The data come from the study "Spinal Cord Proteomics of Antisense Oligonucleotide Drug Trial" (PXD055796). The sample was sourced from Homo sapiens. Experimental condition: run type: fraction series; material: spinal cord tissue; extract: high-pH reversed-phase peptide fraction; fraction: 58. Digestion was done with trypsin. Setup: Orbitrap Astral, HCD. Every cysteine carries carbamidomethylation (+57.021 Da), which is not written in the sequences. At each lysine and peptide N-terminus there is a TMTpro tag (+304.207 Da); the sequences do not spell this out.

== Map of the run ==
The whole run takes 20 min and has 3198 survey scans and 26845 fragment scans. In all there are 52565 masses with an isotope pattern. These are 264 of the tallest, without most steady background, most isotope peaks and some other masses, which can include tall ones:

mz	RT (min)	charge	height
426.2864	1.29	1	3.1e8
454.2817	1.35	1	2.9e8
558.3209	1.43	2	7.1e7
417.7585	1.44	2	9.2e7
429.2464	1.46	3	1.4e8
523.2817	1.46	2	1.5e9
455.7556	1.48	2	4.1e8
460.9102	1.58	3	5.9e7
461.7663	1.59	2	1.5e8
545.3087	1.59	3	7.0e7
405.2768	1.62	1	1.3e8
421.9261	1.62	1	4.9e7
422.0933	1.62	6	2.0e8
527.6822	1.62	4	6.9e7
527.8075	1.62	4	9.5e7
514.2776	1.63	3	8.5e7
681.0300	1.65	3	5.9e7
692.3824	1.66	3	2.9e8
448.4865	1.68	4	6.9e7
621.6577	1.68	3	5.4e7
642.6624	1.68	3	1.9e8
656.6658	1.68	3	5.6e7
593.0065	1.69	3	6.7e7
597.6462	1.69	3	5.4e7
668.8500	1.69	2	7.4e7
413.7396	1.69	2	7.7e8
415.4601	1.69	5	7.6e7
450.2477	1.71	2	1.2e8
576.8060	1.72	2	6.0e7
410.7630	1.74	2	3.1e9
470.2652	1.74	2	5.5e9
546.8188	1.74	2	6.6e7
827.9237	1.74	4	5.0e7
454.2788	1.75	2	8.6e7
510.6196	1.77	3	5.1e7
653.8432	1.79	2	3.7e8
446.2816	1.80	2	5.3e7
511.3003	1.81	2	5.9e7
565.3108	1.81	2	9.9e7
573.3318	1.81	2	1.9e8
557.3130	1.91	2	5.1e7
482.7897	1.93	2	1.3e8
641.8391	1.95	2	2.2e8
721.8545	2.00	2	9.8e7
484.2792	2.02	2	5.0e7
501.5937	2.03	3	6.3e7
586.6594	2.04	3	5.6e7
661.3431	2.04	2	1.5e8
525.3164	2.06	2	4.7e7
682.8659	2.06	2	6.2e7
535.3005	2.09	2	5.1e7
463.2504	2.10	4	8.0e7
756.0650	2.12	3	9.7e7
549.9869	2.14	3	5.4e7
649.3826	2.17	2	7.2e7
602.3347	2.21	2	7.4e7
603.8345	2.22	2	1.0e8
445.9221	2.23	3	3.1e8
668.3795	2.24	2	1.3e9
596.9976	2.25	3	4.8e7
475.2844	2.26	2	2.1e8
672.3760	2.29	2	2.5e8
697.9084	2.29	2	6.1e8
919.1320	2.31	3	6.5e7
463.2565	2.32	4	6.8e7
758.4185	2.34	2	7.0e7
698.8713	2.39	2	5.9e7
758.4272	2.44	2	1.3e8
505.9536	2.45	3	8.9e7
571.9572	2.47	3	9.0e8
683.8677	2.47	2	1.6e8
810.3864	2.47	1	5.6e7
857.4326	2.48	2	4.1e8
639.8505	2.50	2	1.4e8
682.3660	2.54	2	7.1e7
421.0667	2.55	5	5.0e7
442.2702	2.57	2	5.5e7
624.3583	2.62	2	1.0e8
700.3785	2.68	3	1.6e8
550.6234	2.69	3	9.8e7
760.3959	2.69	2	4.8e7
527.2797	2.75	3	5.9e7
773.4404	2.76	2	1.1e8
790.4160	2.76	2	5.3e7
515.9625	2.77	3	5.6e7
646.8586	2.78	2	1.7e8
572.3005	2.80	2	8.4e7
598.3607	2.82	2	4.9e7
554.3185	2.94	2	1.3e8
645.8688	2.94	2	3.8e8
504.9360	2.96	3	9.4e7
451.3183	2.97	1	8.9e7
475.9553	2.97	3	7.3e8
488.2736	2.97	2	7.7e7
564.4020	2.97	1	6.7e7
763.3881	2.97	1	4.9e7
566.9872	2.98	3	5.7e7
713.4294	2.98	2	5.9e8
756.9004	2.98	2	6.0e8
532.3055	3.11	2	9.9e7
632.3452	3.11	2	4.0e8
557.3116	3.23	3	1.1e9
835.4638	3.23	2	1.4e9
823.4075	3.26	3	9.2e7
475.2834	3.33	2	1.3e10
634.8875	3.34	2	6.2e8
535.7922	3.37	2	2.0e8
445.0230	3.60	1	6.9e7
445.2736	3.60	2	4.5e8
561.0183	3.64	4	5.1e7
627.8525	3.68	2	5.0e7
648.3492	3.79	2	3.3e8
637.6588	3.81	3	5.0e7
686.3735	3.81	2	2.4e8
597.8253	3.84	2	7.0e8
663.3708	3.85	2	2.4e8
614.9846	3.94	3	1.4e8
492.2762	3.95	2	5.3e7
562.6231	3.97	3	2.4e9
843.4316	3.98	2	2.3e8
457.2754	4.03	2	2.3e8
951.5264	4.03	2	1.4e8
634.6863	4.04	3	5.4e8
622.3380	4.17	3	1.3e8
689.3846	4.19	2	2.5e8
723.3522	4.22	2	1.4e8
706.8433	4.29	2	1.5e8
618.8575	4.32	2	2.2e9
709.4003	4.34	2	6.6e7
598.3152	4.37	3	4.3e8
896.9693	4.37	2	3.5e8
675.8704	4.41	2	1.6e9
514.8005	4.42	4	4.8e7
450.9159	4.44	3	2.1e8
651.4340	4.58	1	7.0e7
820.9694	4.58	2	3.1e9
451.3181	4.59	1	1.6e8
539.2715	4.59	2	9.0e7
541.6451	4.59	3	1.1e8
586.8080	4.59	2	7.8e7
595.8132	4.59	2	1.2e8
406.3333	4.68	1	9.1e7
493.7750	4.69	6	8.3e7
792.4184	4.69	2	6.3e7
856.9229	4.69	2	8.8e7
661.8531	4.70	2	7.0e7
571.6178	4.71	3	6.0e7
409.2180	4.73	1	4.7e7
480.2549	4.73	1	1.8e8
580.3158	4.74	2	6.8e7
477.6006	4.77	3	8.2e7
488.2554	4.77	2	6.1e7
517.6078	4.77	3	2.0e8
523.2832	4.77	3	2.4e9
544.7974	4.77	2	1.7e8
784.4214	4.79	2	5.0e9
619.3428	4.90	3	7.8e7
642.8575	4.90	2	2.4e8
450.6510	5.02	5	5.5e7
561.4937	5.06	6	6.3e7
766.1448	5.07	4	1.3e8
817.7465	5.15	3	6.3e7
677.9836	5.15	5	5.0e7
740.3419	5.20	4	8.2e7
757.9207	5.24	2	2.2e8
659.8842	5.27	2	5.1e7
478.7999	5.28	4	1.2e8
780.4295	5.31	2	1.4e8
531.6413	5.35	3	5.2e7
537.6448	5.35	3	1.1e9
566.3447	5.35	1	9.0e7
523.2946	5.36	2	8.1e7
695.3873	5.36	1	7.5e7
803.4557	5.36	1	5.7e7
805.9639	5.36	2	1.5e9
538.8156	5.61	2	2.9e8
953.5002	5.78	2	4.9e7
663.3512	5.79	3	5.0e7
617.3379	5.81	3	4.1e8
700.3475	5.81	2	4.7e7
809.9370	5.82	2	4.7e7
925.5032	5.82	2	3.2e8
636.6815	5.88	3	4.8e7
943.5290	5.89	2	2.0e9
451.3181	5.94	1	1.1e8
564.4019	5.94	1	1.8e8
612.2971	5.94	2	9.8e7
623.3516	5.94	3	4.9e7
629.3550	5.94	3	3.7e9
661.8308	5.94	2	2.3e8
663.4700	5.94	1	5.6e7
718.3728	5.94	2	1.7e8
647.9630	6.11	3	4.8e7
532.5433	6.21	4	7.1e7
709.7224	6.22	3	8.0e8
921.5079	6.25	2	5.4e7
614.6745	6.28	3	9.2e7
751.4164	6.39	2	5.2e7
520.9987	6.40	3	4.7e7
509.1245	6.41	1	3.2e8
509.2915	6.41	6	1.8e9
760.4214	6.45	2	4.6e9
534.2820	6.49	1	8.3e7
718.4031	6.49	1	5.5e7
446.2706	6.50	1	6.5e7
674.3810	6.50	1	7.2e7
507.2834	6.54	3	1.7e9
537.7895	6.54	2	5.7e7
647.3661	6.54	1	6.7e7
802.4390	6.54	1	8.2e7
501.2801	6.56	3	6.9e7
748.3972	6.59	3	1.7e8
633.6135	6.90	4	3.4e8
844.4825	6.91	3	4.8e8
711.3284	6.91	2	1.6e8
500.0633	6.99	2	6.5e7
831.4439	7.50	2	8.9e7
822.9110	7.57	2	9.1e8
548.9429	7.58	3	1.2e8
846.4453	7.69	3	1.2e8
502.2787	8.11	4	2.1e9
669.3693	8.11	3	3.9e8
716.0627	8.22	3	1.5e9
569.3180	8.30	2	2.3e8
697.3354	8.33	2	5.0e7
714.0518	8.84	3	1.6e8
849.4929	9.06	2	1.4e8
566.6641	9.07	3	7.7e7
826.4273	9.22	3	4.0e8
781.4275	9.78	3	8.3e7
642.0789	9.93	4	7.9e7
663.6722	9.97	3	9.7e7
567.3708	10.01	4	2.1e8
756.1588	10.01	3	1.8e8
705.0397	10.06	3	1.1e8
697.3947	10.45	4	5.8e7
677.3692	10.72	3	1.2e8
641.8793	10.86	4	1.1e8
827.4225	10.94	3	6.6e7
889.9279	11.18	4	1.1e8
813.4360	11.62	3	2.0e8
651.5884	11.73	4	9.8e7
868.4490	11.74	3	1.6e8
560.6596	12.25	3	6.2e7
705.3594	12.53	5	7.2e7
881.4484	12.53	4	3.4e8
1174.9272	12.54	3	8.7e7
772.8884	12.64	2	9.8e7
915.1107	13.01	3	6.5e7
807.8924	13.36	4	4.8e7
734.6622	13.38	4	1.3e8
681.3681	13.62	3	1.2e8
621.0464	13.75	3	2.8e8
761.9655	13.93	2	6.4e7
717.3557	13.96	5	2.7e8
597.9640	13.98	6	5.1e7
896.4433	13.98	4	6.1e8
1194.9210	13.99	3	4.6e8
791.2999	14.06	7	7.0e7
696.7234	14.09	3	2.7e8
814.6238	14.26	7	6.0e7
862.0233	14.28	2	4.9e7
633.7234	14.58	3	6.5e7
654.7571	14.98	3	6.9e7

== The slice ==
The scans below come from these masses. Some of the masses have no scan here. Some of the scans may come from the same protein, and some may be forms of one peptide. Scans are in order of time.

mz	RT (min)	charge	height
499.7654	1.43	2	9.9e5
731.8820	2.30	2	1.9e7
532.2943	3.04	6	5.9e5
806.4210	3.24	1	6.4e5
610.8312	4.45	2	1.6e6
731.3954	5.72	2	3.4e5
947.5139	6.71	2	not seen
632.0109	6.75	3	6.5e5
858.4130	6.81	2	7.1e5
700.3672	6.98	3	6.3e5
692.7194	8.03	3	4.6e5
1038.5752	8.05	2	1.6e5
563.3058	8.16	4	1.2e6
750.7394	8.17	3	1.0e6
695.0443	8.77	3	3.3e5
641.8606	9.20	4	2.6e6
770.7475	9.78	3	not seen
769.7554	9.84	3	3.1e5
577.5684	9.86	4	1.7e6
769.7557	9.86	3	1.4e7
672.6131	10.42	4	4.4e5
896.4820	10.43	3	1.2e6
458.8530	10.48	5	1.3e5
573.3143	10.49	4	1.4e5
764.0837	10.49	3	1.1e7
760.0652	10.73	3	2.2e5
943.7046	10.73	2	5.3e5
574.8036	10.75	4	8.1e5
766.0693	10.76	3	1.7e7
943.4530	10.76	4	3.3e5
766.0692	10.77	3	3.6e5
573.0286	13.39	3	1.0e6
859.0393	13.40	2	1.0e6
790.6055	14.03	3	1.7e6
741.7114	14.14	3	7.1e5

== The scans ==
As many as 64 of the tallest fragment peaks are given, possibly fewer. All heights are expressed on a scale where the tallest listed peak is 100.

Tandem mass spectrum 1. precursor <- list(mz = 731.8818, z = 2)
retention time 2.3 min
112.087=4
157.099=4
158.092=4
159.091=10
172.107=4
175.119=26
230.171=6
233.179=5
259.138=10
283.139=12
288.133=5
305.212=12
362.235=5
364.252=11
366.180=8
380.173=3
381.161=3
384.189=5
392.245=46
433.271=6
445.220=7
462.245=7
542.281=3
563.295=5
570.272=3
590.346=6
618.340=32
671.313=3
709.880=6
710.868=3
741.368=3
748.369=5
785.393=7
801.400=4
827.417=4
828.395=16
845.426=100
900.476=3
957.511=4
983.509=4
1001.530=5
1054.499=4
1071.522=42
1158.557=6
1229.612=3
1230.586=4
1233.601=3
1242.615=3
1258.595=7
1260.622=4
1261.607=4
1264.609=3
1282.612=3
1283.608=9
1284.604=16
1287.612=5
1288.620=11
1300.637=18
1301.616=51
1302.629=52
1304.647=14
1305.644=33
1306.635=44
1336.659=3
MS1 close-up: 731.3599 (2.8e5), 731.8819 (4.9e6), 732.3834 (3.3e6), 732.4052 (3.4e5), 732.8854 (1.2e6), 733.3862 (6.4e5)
Potential peptides:
#1 SPEPGQTWTR (99%)
Ions assigned:
y7 845.426
b1 392.245
y9 1071.522
b3 618.340
y1 175.119
y7-NH3 828.395
intact tag 305.212
PGQ internal 283.139
a1 364.252
y2-NH3 259.138
Imm-W 159.091
y6-NH3^2 366.180
y3-NH3 445.220
y3 462.245
a3 590.346
b7 1001.530
TW internal 288.133
y6 748.369
PGQT internal 384.189
y4 563.295
y1-NH3 158.092
y7-H2O 827.417
y9-NH3 1054.499
b7-H2O 983.509
Imm-R-NH3 112.087
b6 900.476
PGQTWT internal 671.313

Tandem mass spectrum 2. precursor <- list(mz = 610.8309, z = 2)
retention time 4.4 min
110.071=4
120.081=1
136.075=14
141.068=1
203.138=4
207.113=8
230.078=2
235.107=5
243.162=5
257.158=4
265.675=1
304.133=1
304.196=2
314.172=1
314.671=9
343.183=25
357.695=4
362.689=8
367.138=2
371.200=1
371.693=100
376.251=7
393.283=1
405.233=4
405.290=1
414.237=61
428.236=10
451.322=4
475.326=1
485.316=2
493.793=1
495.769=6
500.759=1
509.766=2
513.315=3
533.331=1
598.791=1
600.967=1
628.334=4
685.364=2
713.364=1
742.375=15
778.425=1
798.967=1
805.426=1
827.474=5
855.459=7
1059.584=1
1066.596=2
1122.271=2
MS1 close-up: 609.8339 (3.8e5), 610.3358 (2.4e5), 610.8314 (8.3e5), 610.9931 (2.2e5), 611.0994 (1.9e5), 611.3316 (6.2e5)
Potential peptides:
#1 AHDGGIYAI (99%)
Ions assigned:
b5^2 371.693
b4^2 343.183
b5 742.375
Imm-Y 136.075
b6^2 428.236
b5-H2O^2 362.689
YA-CO internal 207.113
b1 376.251
b6 855.459
YA internal 235.107
a6 827.474
y2 203.138
b3 628.334
Imm-H 110.071
b2 513.315
DGG internal 230.078
HDGG internal 367.138
b7^2 509.766
a2 485.316
b4 685.364
b7-H2O^2 500.759

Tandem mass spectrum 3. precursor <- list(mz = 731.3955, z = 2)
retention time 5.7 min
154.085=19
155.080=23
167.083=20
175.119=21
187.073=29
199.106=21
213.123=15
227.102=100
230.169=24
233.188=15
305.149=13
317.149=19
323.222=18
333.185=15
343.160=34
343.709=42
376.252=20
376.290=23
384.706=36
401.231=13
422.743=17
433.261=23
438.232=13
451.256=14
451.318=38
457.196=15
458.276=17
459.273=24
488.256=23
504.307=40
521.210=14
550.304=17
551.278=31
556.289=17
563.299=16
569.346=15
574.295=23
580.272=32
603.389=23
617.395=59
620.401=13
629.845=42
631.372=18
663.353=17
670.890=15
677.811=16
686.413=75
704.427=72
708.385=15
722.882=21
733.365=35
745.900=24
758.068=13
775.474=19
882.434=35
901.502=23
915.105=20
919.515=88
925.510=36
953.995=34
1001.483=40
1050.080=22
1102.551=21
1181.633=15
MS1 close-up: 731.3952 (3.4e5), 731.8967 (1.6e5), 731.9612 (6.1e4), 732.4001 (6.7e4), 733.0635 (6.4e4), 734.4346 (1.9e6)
Potential peptides:
#1 AGAISASGPELQG (99%)
Ions assigned:
b8 919.515
b5-H2O 686.413
b5 704.427
b4 617.395
b3 504.307
y2-NH3 187.073
b8-H2O 901.502
precursor-NH3^2 722.882
b1 376.252
b6 775.474

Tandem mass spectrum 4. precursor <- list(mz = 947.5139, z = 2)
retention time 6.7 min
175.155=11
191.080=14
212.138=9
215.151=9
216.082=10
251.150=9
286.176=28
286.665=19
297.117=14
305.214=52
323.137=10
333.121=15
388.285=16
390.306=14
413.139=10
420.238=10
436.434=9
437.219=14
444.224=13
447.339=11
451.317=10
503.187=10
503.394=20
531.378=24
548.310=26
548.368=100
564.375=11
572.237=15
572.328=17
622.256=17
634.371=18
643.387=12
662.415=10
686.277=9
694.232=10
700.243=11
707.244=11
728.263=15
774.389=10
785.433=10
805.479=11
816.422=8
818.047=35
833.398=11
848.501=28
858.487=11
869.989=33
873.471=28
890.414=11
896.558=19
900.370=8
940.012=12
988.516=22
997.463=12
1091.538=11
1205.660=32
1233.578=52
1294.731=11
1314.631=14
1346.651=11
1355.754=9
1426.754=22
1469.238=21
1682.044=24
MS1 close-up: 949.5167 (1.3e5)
Potential peptides:
#1 GEGPEVDMNLPK (99%)
Ions assigned:
y2 548.368
intact tag 305.214
b9 1233.578
b6 873.471
b3 548.310
PEVDM internal 572.237
b10 1346.651
y1 451.317
b5 774.389
PEVDMN internal 686.277

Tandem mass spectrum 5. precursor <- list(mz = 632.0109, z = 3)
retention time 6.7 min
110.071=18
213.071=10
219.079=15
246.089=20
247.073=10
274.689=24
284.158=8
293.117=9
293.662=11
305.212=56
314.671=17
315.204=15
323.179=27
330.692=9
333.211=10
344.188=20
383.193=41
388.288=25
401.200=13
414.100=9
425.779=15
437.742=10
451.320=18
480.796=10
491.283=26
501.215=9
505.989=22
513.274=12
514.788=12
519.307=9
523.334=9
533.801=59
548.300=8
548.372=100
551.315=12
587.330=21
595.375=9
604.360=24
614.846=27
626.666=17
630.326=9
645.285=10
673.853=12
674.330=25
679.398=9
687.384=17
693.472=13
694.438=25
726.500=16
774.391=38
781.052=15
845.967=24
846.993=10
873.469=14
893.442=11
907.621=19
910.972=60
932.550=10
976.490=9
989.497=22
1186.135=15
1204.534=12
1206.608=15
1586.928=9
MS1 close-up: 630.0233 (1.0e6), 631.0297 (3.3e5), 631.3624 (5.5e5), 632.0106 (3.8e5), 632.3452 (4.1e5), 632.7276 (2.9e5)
The same neutral mass as scan 4, at another charge and at about the same time. The peaks in common include scan 4's b3, b5, b6, y1 and y2.
Potential peptides:
#1 GEGPEVDMNLPK (99%)
Ions assigned:
y2 548.372
intact tag 305.212
b5 774.391
b2 491.283
y2^2 274.689
y1 451.320
b6 873.469
b3 548.300

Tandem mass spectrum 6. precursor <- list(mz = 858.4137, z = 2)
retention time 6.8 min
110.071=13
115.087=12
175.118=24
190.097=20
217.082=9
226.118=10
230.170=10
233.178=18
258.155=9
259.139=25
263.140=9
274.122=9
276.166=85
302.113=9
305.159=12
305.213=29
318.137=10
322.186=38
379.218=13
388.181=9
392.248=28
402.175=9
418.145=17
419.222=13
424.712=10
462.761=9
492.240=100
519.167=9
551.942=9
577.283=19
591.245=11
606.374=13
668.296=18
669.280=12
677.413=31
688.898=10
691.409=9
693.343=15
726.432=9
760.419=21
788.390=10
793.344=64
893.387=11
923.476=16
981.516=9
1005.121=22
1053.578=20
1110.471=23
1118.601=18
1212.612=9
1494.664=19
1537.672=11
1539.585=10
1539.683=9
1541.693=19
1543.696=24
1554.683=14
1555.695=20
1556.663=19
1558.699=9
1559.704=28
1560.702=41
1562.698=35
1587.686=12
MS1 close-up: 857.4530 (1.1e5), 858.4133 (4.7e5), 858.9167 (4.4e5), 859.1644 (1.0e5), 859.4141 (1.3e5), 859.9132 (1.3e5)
Potential peptides:
#1 STLAMDWDSETR (99%)
Ions assigned:
y4 492.240
y2 276.166
y6 793.344
b4 677.413
intact tag 305.213
b1 392.248
y2-NH3 259.139
y1 175.118
b11 1541.693
b6 923.476
b3 606.374
y2-H2O 258.155
y3-NH3 388.181

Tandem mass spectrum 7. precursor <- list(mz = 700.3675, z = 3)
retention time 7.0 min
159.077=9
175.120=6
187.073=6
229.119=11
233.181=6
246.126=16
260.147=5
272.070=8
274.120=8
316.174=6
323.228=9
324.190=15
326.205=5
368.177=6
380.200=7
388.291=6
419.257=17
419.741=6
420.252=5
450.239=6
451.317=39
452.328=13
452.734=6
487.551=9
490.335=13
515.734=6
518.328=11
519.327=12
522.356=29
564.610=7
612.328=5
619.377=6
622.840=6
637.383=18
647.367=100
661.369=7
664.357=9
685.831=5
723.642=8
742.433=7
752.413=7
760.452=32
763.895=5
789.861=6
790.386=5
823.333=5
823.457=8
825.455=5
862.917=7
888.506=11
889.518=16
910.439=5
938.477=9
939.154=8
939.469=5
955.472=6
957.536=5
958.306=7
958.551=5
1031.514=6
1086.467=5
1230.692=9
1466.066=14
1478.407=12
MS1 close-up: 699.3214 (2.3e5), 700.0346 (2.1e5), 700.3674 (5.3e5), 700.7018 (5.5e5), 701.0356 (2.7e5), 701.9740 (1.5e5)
Potential peptides:
#1 NVELQCLDADDAK (99%)
Ions assigned:
b3 647.367
y1 451.317
b4 760.452
y2 522.356
y3 637.383
b1 419.257
CL-CO internal 246.126
a2 490.335
VE internal 229.119
b5 888.506
b2 518.328
y6 938.477
y5 823.457
CL internal 274.120
b4-H2O 742.433
y4 752.413
b6-NH3 1031.514
a3 619.377

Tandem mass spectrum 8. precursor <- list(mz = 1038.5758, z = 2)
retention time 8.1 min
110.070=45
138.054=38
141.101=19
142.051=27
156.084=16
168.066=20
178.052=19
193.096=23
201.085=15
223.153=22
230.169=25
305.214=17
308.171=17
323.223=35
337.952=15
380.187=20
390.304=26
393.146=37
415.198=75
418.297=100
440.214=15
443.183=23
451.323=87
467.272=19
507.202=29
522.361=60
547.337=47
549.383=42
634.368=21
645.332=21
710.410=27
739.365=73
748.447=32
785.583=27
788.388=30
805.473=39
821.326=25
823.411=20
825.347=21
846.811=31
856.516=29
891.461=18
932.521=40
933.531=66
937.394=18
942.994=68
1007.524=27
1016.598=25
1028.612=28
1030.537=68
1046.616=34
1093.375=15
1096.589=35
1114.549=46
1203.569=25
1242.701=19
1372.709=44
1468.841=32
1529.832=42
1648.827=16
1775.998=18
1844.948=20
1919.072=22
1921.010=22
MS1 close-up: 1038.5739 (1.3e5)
Potential peptides:
#1 LEGPDVDLQGPEAK (99%)
Ions assigned:
b1 418.297
y1 451.323
b7 1030.537
y6 933.531
y2 522.361
b2 547.337
y12 1529.832
y5 805.473
y7 1046.616
y4 748.447
y7-H2O 1028.612
a1 390.304
y3-NH3 634.368
y9-H2O 1242.701
intact tag 305.214

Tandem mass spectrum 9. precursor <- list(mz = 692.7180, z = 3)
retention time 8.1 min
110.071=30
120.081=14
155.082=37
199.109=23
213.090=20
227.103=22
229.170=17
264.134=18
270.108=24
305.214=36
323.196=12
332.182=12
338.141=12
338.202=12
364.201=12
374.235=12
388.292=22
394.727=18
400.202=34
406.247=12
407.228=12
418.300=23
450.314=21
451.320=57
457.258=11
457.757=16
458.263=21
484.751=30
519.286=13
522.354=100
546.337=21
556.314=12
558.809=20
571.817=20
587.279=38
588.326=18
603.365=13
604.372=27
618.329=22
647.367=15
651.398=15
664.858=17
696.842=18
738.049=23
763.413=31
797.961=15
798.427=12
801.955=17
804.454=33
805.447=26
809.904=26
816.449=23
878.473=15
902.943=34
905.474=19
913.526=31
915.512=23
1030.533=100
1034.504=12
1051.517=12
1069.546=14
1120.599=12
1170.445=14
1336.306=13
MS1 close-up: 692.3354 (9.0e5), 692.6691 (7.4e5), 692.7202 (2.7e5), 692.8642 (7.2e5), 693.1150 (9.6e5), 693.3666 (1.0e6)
The same neutral mass as scan 8, in a different charge state and at about the same time. Shared peaks include scan 8's b1, b7, y1 and y2.
Potential peptides:
#1 LEGPDVDLQGPEAK (99%)
Ions assigned:
b7 1030.533
y2 522.354
y1 451.320
intact tag 305.214
b3 604.372
GPD internal 270.108
b1 418.300
b5 816.449
b6 915.512
y6-H2O^2 458.263
y5-NH3^2 394.727
y3 651.398
b5-H2O 798.427

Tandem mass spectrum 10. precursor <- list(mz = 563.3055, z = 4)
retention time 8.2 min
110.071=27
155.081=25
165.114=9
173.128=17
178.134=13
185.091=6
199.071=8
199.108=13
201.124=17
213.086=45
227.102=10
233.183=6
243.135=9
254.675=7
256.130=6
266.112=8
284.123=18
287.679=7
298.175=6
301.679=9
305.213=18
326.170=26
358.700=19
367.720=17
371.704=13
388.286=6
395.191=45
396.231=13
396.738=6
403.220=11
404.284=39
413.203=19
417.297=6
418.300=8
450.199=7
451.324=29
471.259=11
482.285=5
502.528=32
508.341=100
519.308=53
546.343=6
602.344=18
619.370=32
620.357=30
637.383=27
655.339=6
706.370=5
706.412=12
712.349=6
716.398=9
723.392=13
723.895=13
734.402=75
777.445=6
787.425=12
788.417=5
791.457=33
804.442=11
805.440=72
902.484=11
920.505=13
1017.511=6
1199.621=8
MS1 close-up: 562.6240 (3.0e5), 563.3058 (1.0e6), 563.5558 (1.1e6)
Potential peptides:
#1 VDTNAPDLSLEGPEGK (99%)
Ions assigned:
y2 508.341
b4 734.402
b5 805.440
b2 519.308
PD internal 213.086
b1 404.284
y5 791.457
y3-H2O 619.370
b3 620.357
y1 451.324
y3 637.383
PDL internal 326.170
GP internal 155.081
PDLS internal 413.203
APD internal 284.123
b3-H2O 602.344
intact tag 305.213
LS-CO internal 173.128
LS internal 201.124
y4^2 367.720
PE-CO internal 199.108
y11^2 13C 723.895
y6 920.505
y11^2 723.392
y5^2 396.231
b5-H2O 787.425
b6 902.484
PE internal 227.102
b4-H2O 716.398
LE internal 243.135
b9-H2O 1199.621
y2^2 254.675
b7 1017.511
PD-CO internal 185.091
a5 777.445
b5-NH3 788.417

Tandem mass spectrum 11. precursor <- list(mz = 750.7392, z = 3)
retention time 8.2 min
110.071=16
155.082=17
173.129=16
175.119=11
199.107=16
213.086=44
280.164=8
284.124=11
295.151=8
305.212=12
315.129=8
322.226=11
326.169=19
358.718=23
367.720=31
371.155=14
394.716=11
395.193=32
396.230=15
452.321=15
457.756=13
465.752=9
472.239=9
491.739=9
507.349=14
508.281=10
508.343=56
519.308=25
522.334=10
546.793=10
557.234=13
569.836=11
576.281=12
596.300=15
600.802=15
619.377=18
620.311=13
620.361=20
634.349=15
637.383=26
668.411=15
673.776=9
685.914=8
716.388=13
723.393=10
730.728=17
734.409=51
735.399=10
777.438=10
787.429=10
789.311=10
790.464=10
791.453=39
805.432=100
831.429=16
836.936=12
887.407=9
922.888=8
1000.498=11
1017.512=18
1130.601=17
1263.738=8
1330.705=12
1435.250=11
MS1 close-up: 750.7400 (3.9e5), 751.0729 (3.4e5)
The same neutral mass as scan 10, at another charge and at about the same time. The peaks in common include that scan's b5, b7, y2, y3, y4^2, y5, y5^2 and y11^2.
Potential peptides:
#1 VDTNAPDLSLEGPEGK (99%)
Ions assigned:
b5 805.432
y2 508.343
b4 734.409
PD internal 213.086
y5 791.453
y4^2 367.720
y3 637.383
b2 519.308
y4-H2O^2 358.718
b3 620.361
PDL internal 326.169
b7 1017.512
y3-H2O 619.377
b8 1130.601
GP internal 155.082
y5^2 396.230
b4-H2O 716.388
intact tag 305.212
b10 1330.705
b7-NH3 1000.498
APD internal 284.124
a5 777.438
y11^2 723.393
b5-H2O 787.429
y7-H2O^2 508.281

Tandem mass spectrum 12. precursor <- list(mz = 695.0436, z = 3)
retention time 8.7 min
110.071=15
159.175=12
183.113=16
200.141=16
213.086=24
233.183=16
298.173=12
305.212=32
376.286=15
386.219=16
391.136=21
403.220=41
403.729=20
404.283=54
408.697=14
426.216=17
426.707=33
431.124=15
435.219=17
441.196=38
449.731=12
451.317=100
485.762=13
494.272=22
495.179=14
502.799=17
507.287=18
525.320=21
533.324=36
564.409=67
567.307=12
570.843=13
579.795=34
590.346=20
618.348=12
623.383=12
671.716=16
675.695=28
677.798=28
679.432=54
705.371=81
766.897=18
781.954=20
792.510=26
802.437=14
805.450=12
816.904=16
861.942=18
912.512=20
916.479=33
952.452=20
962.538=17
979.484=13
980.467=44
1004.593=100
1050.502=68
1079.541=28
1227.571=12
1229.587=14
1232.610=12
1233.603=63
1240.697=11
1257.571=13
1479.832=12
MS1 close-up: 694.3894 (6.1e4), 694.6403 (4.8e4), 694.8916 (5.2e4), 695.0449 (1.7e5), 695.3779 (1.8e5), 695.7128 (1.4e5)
Potential peptides:
#1 VEGDM[Oxidation]QVPDLDIK (99%)
Ions assigned:
y6 1004.593
y1 451.317
b4 705.371
y2 564.409
y3 679.432
b1 404.283
b6 980.467
PDLD internal 441.196
b2 533.324
intact tag 305.212
b7 1079.541
y4 792.510
b3 590.346
y11-H2O^2 766.897
y6^2 502.799
a1 376.286

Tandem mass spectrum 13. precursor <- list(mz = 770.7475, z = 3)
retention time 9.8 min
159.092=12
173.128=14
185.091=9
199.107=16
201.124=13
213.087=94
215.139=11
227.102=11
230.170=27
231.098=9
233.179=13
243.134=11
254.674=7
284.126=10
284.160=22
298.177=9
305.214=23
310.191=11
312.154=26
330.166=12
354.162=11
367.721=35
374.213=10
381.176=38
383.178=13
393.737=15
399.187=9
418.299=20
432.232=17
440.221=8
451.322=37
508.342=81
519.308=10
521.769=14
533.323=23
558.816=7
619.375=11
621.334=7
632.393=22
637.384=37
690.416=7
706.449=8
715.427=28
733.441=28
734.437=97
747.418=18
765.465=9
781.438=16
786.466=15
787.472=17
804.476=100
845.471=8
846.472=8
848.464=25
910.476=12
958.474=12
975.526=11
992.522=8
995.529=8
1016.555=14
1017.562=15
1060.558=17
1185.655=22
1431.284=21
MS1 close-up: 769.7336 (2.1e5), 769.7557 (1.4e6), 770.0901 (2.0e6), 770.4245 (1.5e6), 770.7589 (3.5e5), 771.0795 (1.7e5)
Potential peptides:
#1 VDIDTPDINIEGSEGK (99%)
Ions assigned:
y2 508.342
y3 637.384
y1 451.322
IDT-H2O internal 312.154
b5 848.464
intact tag 305.214
b3 632.393
b4 747.418
b7 1060.558
y5 781.438
IDT internal 330.166
y6 910.476
y3-H2O 619.375
y3-H2O^2 310.191
b2 519.308
y2^2 254.674
Looks chimeric with: IDVTAPDVSIEEPEGK (3+), giving b2 533.323, b4 733.441, y4 734.437, b5 804.476, y6 992.522, b7 1016.555

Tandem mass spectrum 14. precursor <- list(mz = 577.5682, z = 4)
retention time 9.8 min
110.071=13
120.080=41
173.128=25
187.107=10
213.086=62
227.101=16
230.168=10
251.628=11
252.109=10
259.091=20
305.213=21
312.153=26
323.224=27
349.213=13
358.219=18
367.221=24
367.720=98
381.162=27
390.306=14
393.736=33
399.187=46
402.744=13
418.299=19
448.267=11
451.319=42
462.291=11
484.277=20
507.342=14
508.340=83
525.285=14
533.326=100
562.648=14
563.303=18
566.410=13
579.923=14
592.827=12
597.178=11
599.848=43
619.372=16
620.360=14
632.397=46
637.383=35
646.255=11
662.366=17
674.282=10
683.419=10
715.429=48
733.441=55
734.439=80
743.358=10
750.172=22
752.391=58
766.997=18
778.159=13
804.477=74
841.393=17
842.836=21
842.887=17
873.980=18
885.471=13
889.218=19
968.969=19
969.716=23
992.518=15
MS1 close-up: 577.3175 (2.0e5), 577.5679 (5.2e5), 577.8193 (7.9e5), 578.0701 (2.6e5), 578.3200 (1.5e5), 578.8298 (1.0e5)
Potential peptides:
#1 IDVTAPDVSIEEPEGK (99%)
Ions assigned:
b2 533.326
y4^2 367.720
y2 508.340
y4 734.439
b5 804.477
PD internal 213.086
y11^2 752.391
b4 733.441
b4-H2O 715.429
PDVS internal 399.187
b3 632.397
y1 451.319
y3 637.383
PDV internal 312.153
intact tag 305.213
EE internal 259.091
b1 418.299
y3-H2O 619.372
EP internal 227.101
y6 992.518
y3-NH3 620.360
a1 390.306
VS internal 187.107

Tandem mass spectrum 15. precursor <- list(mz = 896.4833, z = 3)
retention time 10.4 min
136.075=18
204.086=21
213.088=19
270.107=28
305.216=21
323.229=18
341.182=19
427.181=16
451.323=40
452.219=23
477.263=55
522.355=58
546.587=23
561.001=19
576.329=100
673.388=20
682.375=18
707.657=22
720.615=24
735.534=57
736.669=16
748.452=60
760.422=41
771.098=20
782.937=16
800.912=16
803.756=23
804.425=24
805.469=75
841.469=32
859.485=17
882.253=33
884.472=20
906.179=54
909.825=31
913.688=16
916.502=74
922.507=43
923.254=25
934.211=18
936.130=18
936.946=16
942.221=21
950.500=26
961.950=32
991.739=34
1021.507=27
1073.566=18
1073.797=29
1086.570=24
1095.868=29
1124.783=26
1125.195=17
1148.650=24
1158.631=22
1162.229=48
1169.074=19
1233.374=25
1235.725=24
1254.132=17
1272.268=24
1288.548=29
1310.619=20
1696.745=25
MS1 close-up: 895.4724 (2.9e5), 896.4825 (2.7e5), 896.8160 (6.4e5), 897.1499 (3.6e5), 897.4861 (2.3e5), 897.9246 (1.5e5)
Relative to scan 8, this peptide measures about 611.29 Da heavier. The peaks in common include scan 8's y1, y2, y4 and y5. Moved by the same mass: that scan's b2 to 1158.631 (b9 here).
Potential peptides:
#1 GDVPSVGLEGPDVDLQGPEAK (99%)
Ions assigned:
b3 576.329
y5 805.469
b7 916.502
y4 748.452
y2 522.355
b2 477.263
b5 760.422
y1 451.323
b6-H2O 841.469
GPD internal 270.107
b9 1158.631
intact tag 305.216
b4 673.388
PSVG internal 341.182
b6 859.485
PDVD internal 427.181

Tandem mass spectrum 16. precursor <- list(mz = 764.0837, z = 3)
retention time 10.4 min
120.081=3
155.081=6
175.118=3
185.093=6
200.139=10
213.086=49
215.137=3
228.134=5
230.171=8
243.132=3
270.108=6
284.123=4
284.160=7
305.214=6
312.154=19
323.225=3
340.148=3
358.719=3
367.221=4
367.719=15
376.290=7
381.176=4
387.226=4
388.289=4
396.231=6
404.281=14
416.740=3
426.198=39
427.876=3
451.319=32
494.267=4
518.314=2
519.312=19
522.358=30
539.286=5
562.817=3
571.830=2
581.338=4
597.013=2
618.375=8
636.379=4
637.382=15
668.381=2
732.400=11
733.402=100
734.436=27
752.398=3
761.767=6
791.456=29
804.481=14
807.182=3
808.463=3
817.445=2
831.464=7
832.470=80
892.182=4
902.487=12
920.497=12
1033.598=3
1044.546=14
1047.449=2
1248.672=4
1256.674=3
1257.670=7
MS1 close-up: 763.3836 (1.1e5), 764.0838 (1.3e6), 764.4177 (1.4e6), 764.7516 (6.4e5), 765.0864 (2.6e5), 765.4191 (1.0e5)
Potential peptides:
#1 VDVDVPDVNIEGPDAK (99%)
Ions assigned:
b4 733.402
b5 832.470
PD internal 213.086
PDVN internal 426.198
y1 451.319
y2 522.358
y5 791.456
y4 734.436
DVP internal 312.154
b2 519.312
y3 637.382
y4^2 367.719
a5 804.481
b1 404.281
b7 1044.546
y6-H2O 902.487
y6 920.497
NI-CO internal 200.139
b3 618.375
a1 376.290
b9 1257.670
GP internal 155.081
GPD internal 270.108
PD-CO internal 185.093
y5^2 396.231
intact tag 305.214
NI internal 228.134
EGP internal 284.123
y5-H2O^2 387.226
IE-CO internal 215.137
IE internal 243.132
y4-H2O^2 358.719

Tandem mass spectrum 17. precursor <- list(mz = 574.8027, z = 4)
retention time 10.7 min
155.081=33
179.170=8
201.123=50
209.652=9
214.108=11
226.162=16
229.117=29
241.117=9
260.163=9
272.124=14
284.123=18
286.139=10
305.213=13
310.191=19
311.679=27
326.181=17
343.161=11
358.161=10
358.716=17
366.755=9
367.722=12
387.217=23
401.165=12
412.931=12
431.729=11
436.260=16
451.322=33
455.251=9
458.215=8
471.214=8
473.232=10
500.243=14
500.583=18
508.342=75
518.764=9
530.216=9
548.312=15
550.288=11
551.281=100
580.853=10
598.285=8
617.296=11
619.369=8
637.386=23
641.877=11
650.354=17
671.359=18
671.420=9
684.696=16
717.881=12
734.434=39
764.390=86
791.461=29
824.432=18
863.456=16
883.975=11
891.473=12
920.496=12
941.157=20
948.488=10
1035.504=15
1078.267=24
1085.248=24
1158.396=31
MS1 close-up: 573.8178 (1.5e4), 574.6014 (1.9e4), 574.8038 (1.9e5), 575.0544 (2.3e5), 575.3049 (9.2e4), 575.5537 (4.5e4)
Potential peptides:
#1 MDVNVGDIDIEGPEGK (99%)
Ions assigned:
b2 551.281
b4 764.390
y2 508.342
DI-CO internal 201.123
y4 734.434
y1 451.322
GP internal 155.081
DI internal 229.117
y5 791.461
y3 637.386
y3-H2O^2 310.191
EGP internal 284.123
b3 650.354
y4-H2O^2 358.716
b1 436.260
y1^2 226.162
b5 863.456
b7 1035.504
VGD internal 272.124
intact tag 305.213
b6 920.496
GDID internal 401.165
y4^2 367.722
GDI internal 286.139
DIE internal 358.161
y3-H2O 619.369

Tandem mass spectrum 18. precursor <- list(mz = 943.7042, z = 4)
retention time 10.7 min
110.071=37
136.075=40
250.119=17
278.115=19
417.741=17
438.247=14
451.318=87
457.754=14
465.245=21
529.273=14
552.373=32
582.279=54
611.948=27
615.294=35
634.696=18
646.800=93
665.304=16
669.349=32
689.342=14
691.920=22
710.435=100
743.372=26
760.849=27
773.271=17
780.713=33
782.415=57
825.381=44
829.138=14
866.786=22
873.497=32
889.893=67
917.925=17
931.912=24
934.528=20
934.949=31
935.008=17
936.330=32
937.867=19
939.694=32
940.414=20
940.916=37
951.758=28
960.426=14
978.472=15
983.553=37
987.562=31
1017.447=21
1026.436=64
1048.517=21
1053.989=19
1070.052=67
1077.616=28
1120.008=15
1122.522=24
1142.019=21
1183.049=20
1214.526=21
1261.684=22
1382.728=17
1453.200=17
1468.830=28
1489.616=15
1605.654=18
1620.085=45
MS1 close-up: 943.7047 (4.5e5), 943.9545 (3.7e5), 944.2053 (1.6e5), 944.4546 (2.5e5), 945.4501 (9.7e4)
Potential peptides:
#1 CGFIHEDELDEETGDITQNYINYGTTK via the M+1 peak (98%)
Ions assigned:
y4 710.435
b8^2 646.800
y1 451.318
b12^2 889.893
b15^2 1026.436
b4 782.415
b7^2 582.279
b11^2 825.381
Imm-Y 136.075
Imm-H 110.071
b13^2 13C 940.916
y5 873.497
y2 552.373
y6 987.562
b10^2 760.849
b6 1048.517
b15-H2O^2 1017.447
b1 465.245
b13^2 940.414
NY internal 278.115
NY-CO internal 250.119

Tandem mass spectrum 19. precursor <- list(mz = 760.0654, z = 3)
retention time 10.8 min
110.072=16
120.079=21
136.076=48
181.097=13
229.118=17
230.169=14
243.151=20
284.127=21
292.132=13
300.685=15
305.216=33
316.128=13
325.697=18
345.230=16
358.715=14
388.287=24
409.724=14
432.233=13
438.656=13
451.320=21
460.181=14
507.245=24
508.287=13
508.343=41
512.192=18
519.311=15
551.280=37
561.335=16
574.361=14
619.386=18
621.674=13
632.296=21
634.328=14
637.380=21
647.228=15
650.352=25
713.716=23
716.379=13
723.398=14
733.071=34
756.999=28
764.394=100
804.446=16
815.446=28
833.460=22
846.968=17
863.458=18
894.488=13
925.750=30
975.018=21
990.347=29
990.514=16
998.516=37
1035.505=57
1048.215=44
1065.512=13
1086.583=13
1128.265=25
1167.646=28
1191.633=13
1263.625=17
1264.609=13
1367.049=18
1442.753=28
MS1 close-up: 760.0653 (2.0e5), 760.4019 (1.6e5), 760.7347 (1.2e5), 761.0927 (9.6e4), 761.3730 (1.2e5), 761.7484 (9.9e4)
Potential peptides:
#1 MDVNVGDIDIE[Dehydrated]GPEGK (45%)
#2 MDVNVGDIDIEGPE[Dehydrated]GK (25%)
#3 MDVNVGDID[Dehydrated]IEGPEGK (5%)
Ions assigned for the first candidate:
b4 764.394
b7 1035.505
y2 508.343
b2 551.280
intact tag 305.216
b3 650.352
y3 637.380
y1 451.320
b5 863.458
y3-H2O 619.386
b9 1263.625
y4-H2O^2 358.715
y7^2 508.287

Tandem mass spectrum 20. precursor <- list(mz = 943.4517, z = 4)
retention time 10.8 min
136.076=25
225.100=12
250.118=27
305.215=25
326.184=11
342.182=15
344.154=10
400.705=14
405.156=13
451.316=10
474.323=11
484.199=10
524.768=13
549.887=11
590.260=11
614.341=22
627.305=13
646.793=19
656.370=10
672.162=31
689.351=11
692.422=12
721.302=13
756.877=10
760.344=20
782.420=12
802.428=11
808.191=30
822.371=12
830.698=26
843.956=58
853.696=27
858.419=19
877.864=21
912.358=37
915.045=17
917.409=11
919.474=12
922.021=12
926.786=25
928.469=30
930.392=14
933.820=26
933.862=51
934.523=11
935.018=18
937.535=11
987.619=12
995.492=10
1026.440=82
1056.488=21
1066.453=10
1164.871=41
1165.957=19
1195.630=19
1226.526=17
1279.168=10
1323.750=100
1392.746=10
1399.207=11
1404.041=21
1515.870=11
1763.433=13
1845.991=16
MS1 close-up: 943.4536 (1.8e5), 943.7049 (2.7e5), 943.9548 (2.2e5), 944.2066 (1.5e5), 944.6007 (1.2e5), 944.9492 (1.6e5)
Potential peptides:
#1 CGFIHEDELDEETGDITQNYINYGTTK (60%)
Ions assigned:
b15^2 1026.440
intact tag 305.215
Imm-Y 136.076
b8^2 646.793
b6^2 524.768
b5 919.474
b4 782.420
y4-H2O 692.422
y1 451.316

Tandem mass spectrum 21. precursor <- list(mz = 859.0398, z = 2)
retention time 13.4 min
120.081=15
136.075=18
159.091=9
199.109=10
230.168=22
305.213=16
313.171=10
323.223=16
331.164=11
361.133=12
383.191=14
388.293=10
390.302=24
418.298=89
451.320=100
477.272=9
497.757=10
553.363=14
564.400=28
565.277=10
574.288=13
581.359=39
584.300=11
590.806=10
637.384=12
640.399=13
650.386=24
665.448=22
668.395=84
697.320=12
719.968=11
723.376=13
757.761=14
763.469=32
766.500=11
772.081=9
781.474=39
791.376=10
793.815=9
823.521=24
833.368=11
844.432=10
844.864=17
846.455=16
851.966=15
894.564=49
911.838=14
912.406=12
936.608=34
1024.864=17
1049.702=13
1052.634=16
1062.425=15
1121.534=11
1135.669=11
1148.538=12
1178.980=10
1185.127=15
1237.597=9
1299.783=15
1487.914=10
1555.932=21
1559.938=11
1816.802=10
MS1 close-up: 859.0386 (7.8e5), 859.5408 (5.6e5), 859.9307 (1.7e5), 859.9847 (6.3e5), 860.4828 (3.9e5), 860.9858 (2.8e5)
Potential peptides:
#1 LYSILGTTLK (99%)
Ions assigned:
y1 451.320
b1 418.298
b3 668.395
b5 894.564
b2 581.359
b4 781.474
y6 936.608
b4-H2O 763.469
y2 564.400
y9^2 650.386
y5 823.521
a1 390.302
y3 665.448
Imm-Y 136.075
intact tag 305.213
b7 1052.634
y9 1299.783
a2 553.363
y7 1049.702
a3 640.399
y4 766.500
b8-H2O 1135.669
YSIL internal 477.272

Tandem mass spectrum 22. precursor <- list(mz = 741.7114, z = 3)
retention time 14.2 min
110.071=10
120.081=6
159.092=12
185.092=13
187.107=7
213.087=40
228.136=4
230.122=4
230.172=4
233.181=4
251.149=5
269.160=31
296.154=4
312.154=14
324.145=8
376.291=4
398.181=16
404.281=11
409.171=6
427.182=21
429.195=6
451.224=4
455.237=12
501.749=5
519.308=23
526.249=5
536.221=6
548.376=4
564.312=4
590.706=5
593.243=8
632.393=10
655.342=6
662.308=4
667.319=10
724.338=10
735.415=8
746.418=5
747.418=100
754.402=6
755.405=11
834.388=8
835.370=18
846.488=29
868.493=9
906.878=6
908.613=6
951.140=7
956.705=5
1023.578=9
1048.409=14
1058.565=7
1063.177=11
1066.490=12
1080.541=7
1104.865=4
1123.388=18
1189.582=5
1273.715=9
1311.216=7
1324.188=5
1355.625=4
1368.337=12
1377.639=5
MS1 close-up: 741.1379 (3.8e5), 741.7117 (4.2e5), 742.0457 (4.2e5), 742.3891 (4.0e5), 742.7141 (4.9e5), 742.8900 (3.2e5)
Potential peptides:
#1 VDIDVPDVDVQGPDWHL (99%)
Ions assigned:
b4 747.418
PD internal 213.087
y2 269.160
b5 846.488
b2 519.308
DVPD internal 427.182
y7-NH3 835.370
DVP internal 312.154
PD-CO internal 185.092
y9 1066.490
Imm-W 159.092
y3 455.237
b1 404.281
Imm-H 110.071
b3 632.393
y6 724.338
y5 667.319
WH internal 324.145
y7-H2O 834.388
b7 1058.565
DVDV internal 429.195
PDWH internal 536.221
y2-H2O 251.149
y12 1377.639
PDVDV internal 526.249
a1 376.291

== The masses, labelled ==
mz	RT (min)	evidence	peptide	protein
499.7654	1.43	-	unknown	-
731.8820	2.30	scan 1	SPEPGQTWTR	AHNAK
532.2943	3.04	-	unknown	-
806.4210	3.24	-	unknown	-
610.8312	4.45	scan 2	AHDGGIYAI	WDR1
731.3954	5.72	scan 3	AGAISASGPELQG	AHNAK
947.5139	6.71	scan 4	GEGPEVDMNLPK	AHNAK
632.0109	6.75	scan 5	GEGPEVDMNLPK	AHNAK
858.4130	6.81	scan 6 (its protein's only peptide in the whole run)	STLAMDWDSETR	USP4 (rests on one peptide)
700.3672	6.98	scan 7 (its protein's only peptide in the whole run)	NVELQCLDADDAK	SLC4A1 (rests on one peptide)
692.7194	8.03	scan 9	LEGPDVDLQGPEAK	AHNAK
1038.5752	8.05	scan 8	LEGPDVDLQGPEAK	AHNAK
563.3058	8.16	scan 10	VDTNAPDLSLEGPEGK	AHNAK
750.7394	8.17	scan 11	VDTNAPDLSLEGPEGK	AHNAK
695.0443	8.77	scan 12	VEGDM[Oxidation]QVPDLDIK	AHNAK
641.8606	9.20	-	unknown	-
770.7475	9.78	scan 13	VDIDTPDINIEGSEGK	AHNAK
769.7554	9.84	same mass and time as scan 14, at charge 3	IDVTAPDVSIEEPEGK	AHNAK
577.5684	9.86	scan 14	IDVTAPDVSIEEPEGK	AHNAK
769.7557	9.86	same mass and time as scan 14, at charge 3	IDVTAPDVSIEEPEGK	AHNAK
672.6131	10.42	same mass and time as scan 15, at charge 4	GDVPSVGLEGPDVDLQGPEAK	AHNAK
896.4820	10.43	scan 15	GDVPSVGLEGPDVDLQGPEAK	AHNAK
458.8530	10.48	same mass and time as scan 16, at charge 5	VDVDVPDVNIEGPDAK	AHNAK
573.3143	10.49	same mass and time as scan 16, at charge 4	VDVDVPDVNIEGPDAK	AHNAK
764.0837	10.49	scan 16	VDVDVPDVNIEGPDAK	AHNAK
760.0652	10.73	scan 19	MDVNVGDIDIE[Dehydrated]GPEGK (only a guess)	AHNAK, if the peptide is right
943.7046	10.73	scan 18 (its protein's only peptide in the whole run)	CGFIHEDELDEETGDITQNYINYGTTK via the M+1 peak	SLC17A6 (rests on one peptide)
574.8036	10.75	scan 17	MDVNVGDIDIEGPEGK	AHNAK
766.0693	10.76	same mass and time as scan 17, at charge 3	MDVNVGDIDIEGPEGK	AHNAK
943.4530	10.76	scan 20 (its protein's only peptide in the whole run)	CGFIHEDELDEETGDITQNYINYGTTK (uncertain)	SLC17A6, if the peptide is right (rests on one peptide)
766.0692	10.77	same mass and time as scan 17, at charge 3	MDVNVGDIDIEGPEGK	AHNAK
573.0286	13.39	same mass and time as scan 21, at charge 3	LYSILGTTLK	WDR1
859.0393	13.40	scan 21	LYSILGTTLK	WDR1
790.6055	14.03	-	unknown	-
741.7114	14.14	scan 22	VDIDVPDVDVQGPDWHL	AHNAK

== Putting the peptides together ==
- Scans 1, 3, 4, 5, 8, 9, 10, 11, 12, 13, 14, 15, 16, 17 and 22: 12 peptides of Neuroblast differentiation-associated protein AHNAK (AHNAK, Q09666). These scans cover residues 93-102, 226-238, 785-800, 1034-1049, 1525-1536, 1620-1635, 3186-3201, 3712-3727, 3898-3910, 4170-4186 and 5210-5230 of its 5890 residues. Scan 19 may belong here too.
- Scans 2 and 21: 2 peptides of WD repeat-containing protein 1 (WDR1, O75083). These scans cover residues 232-240 and 471-480 of its 606 residues.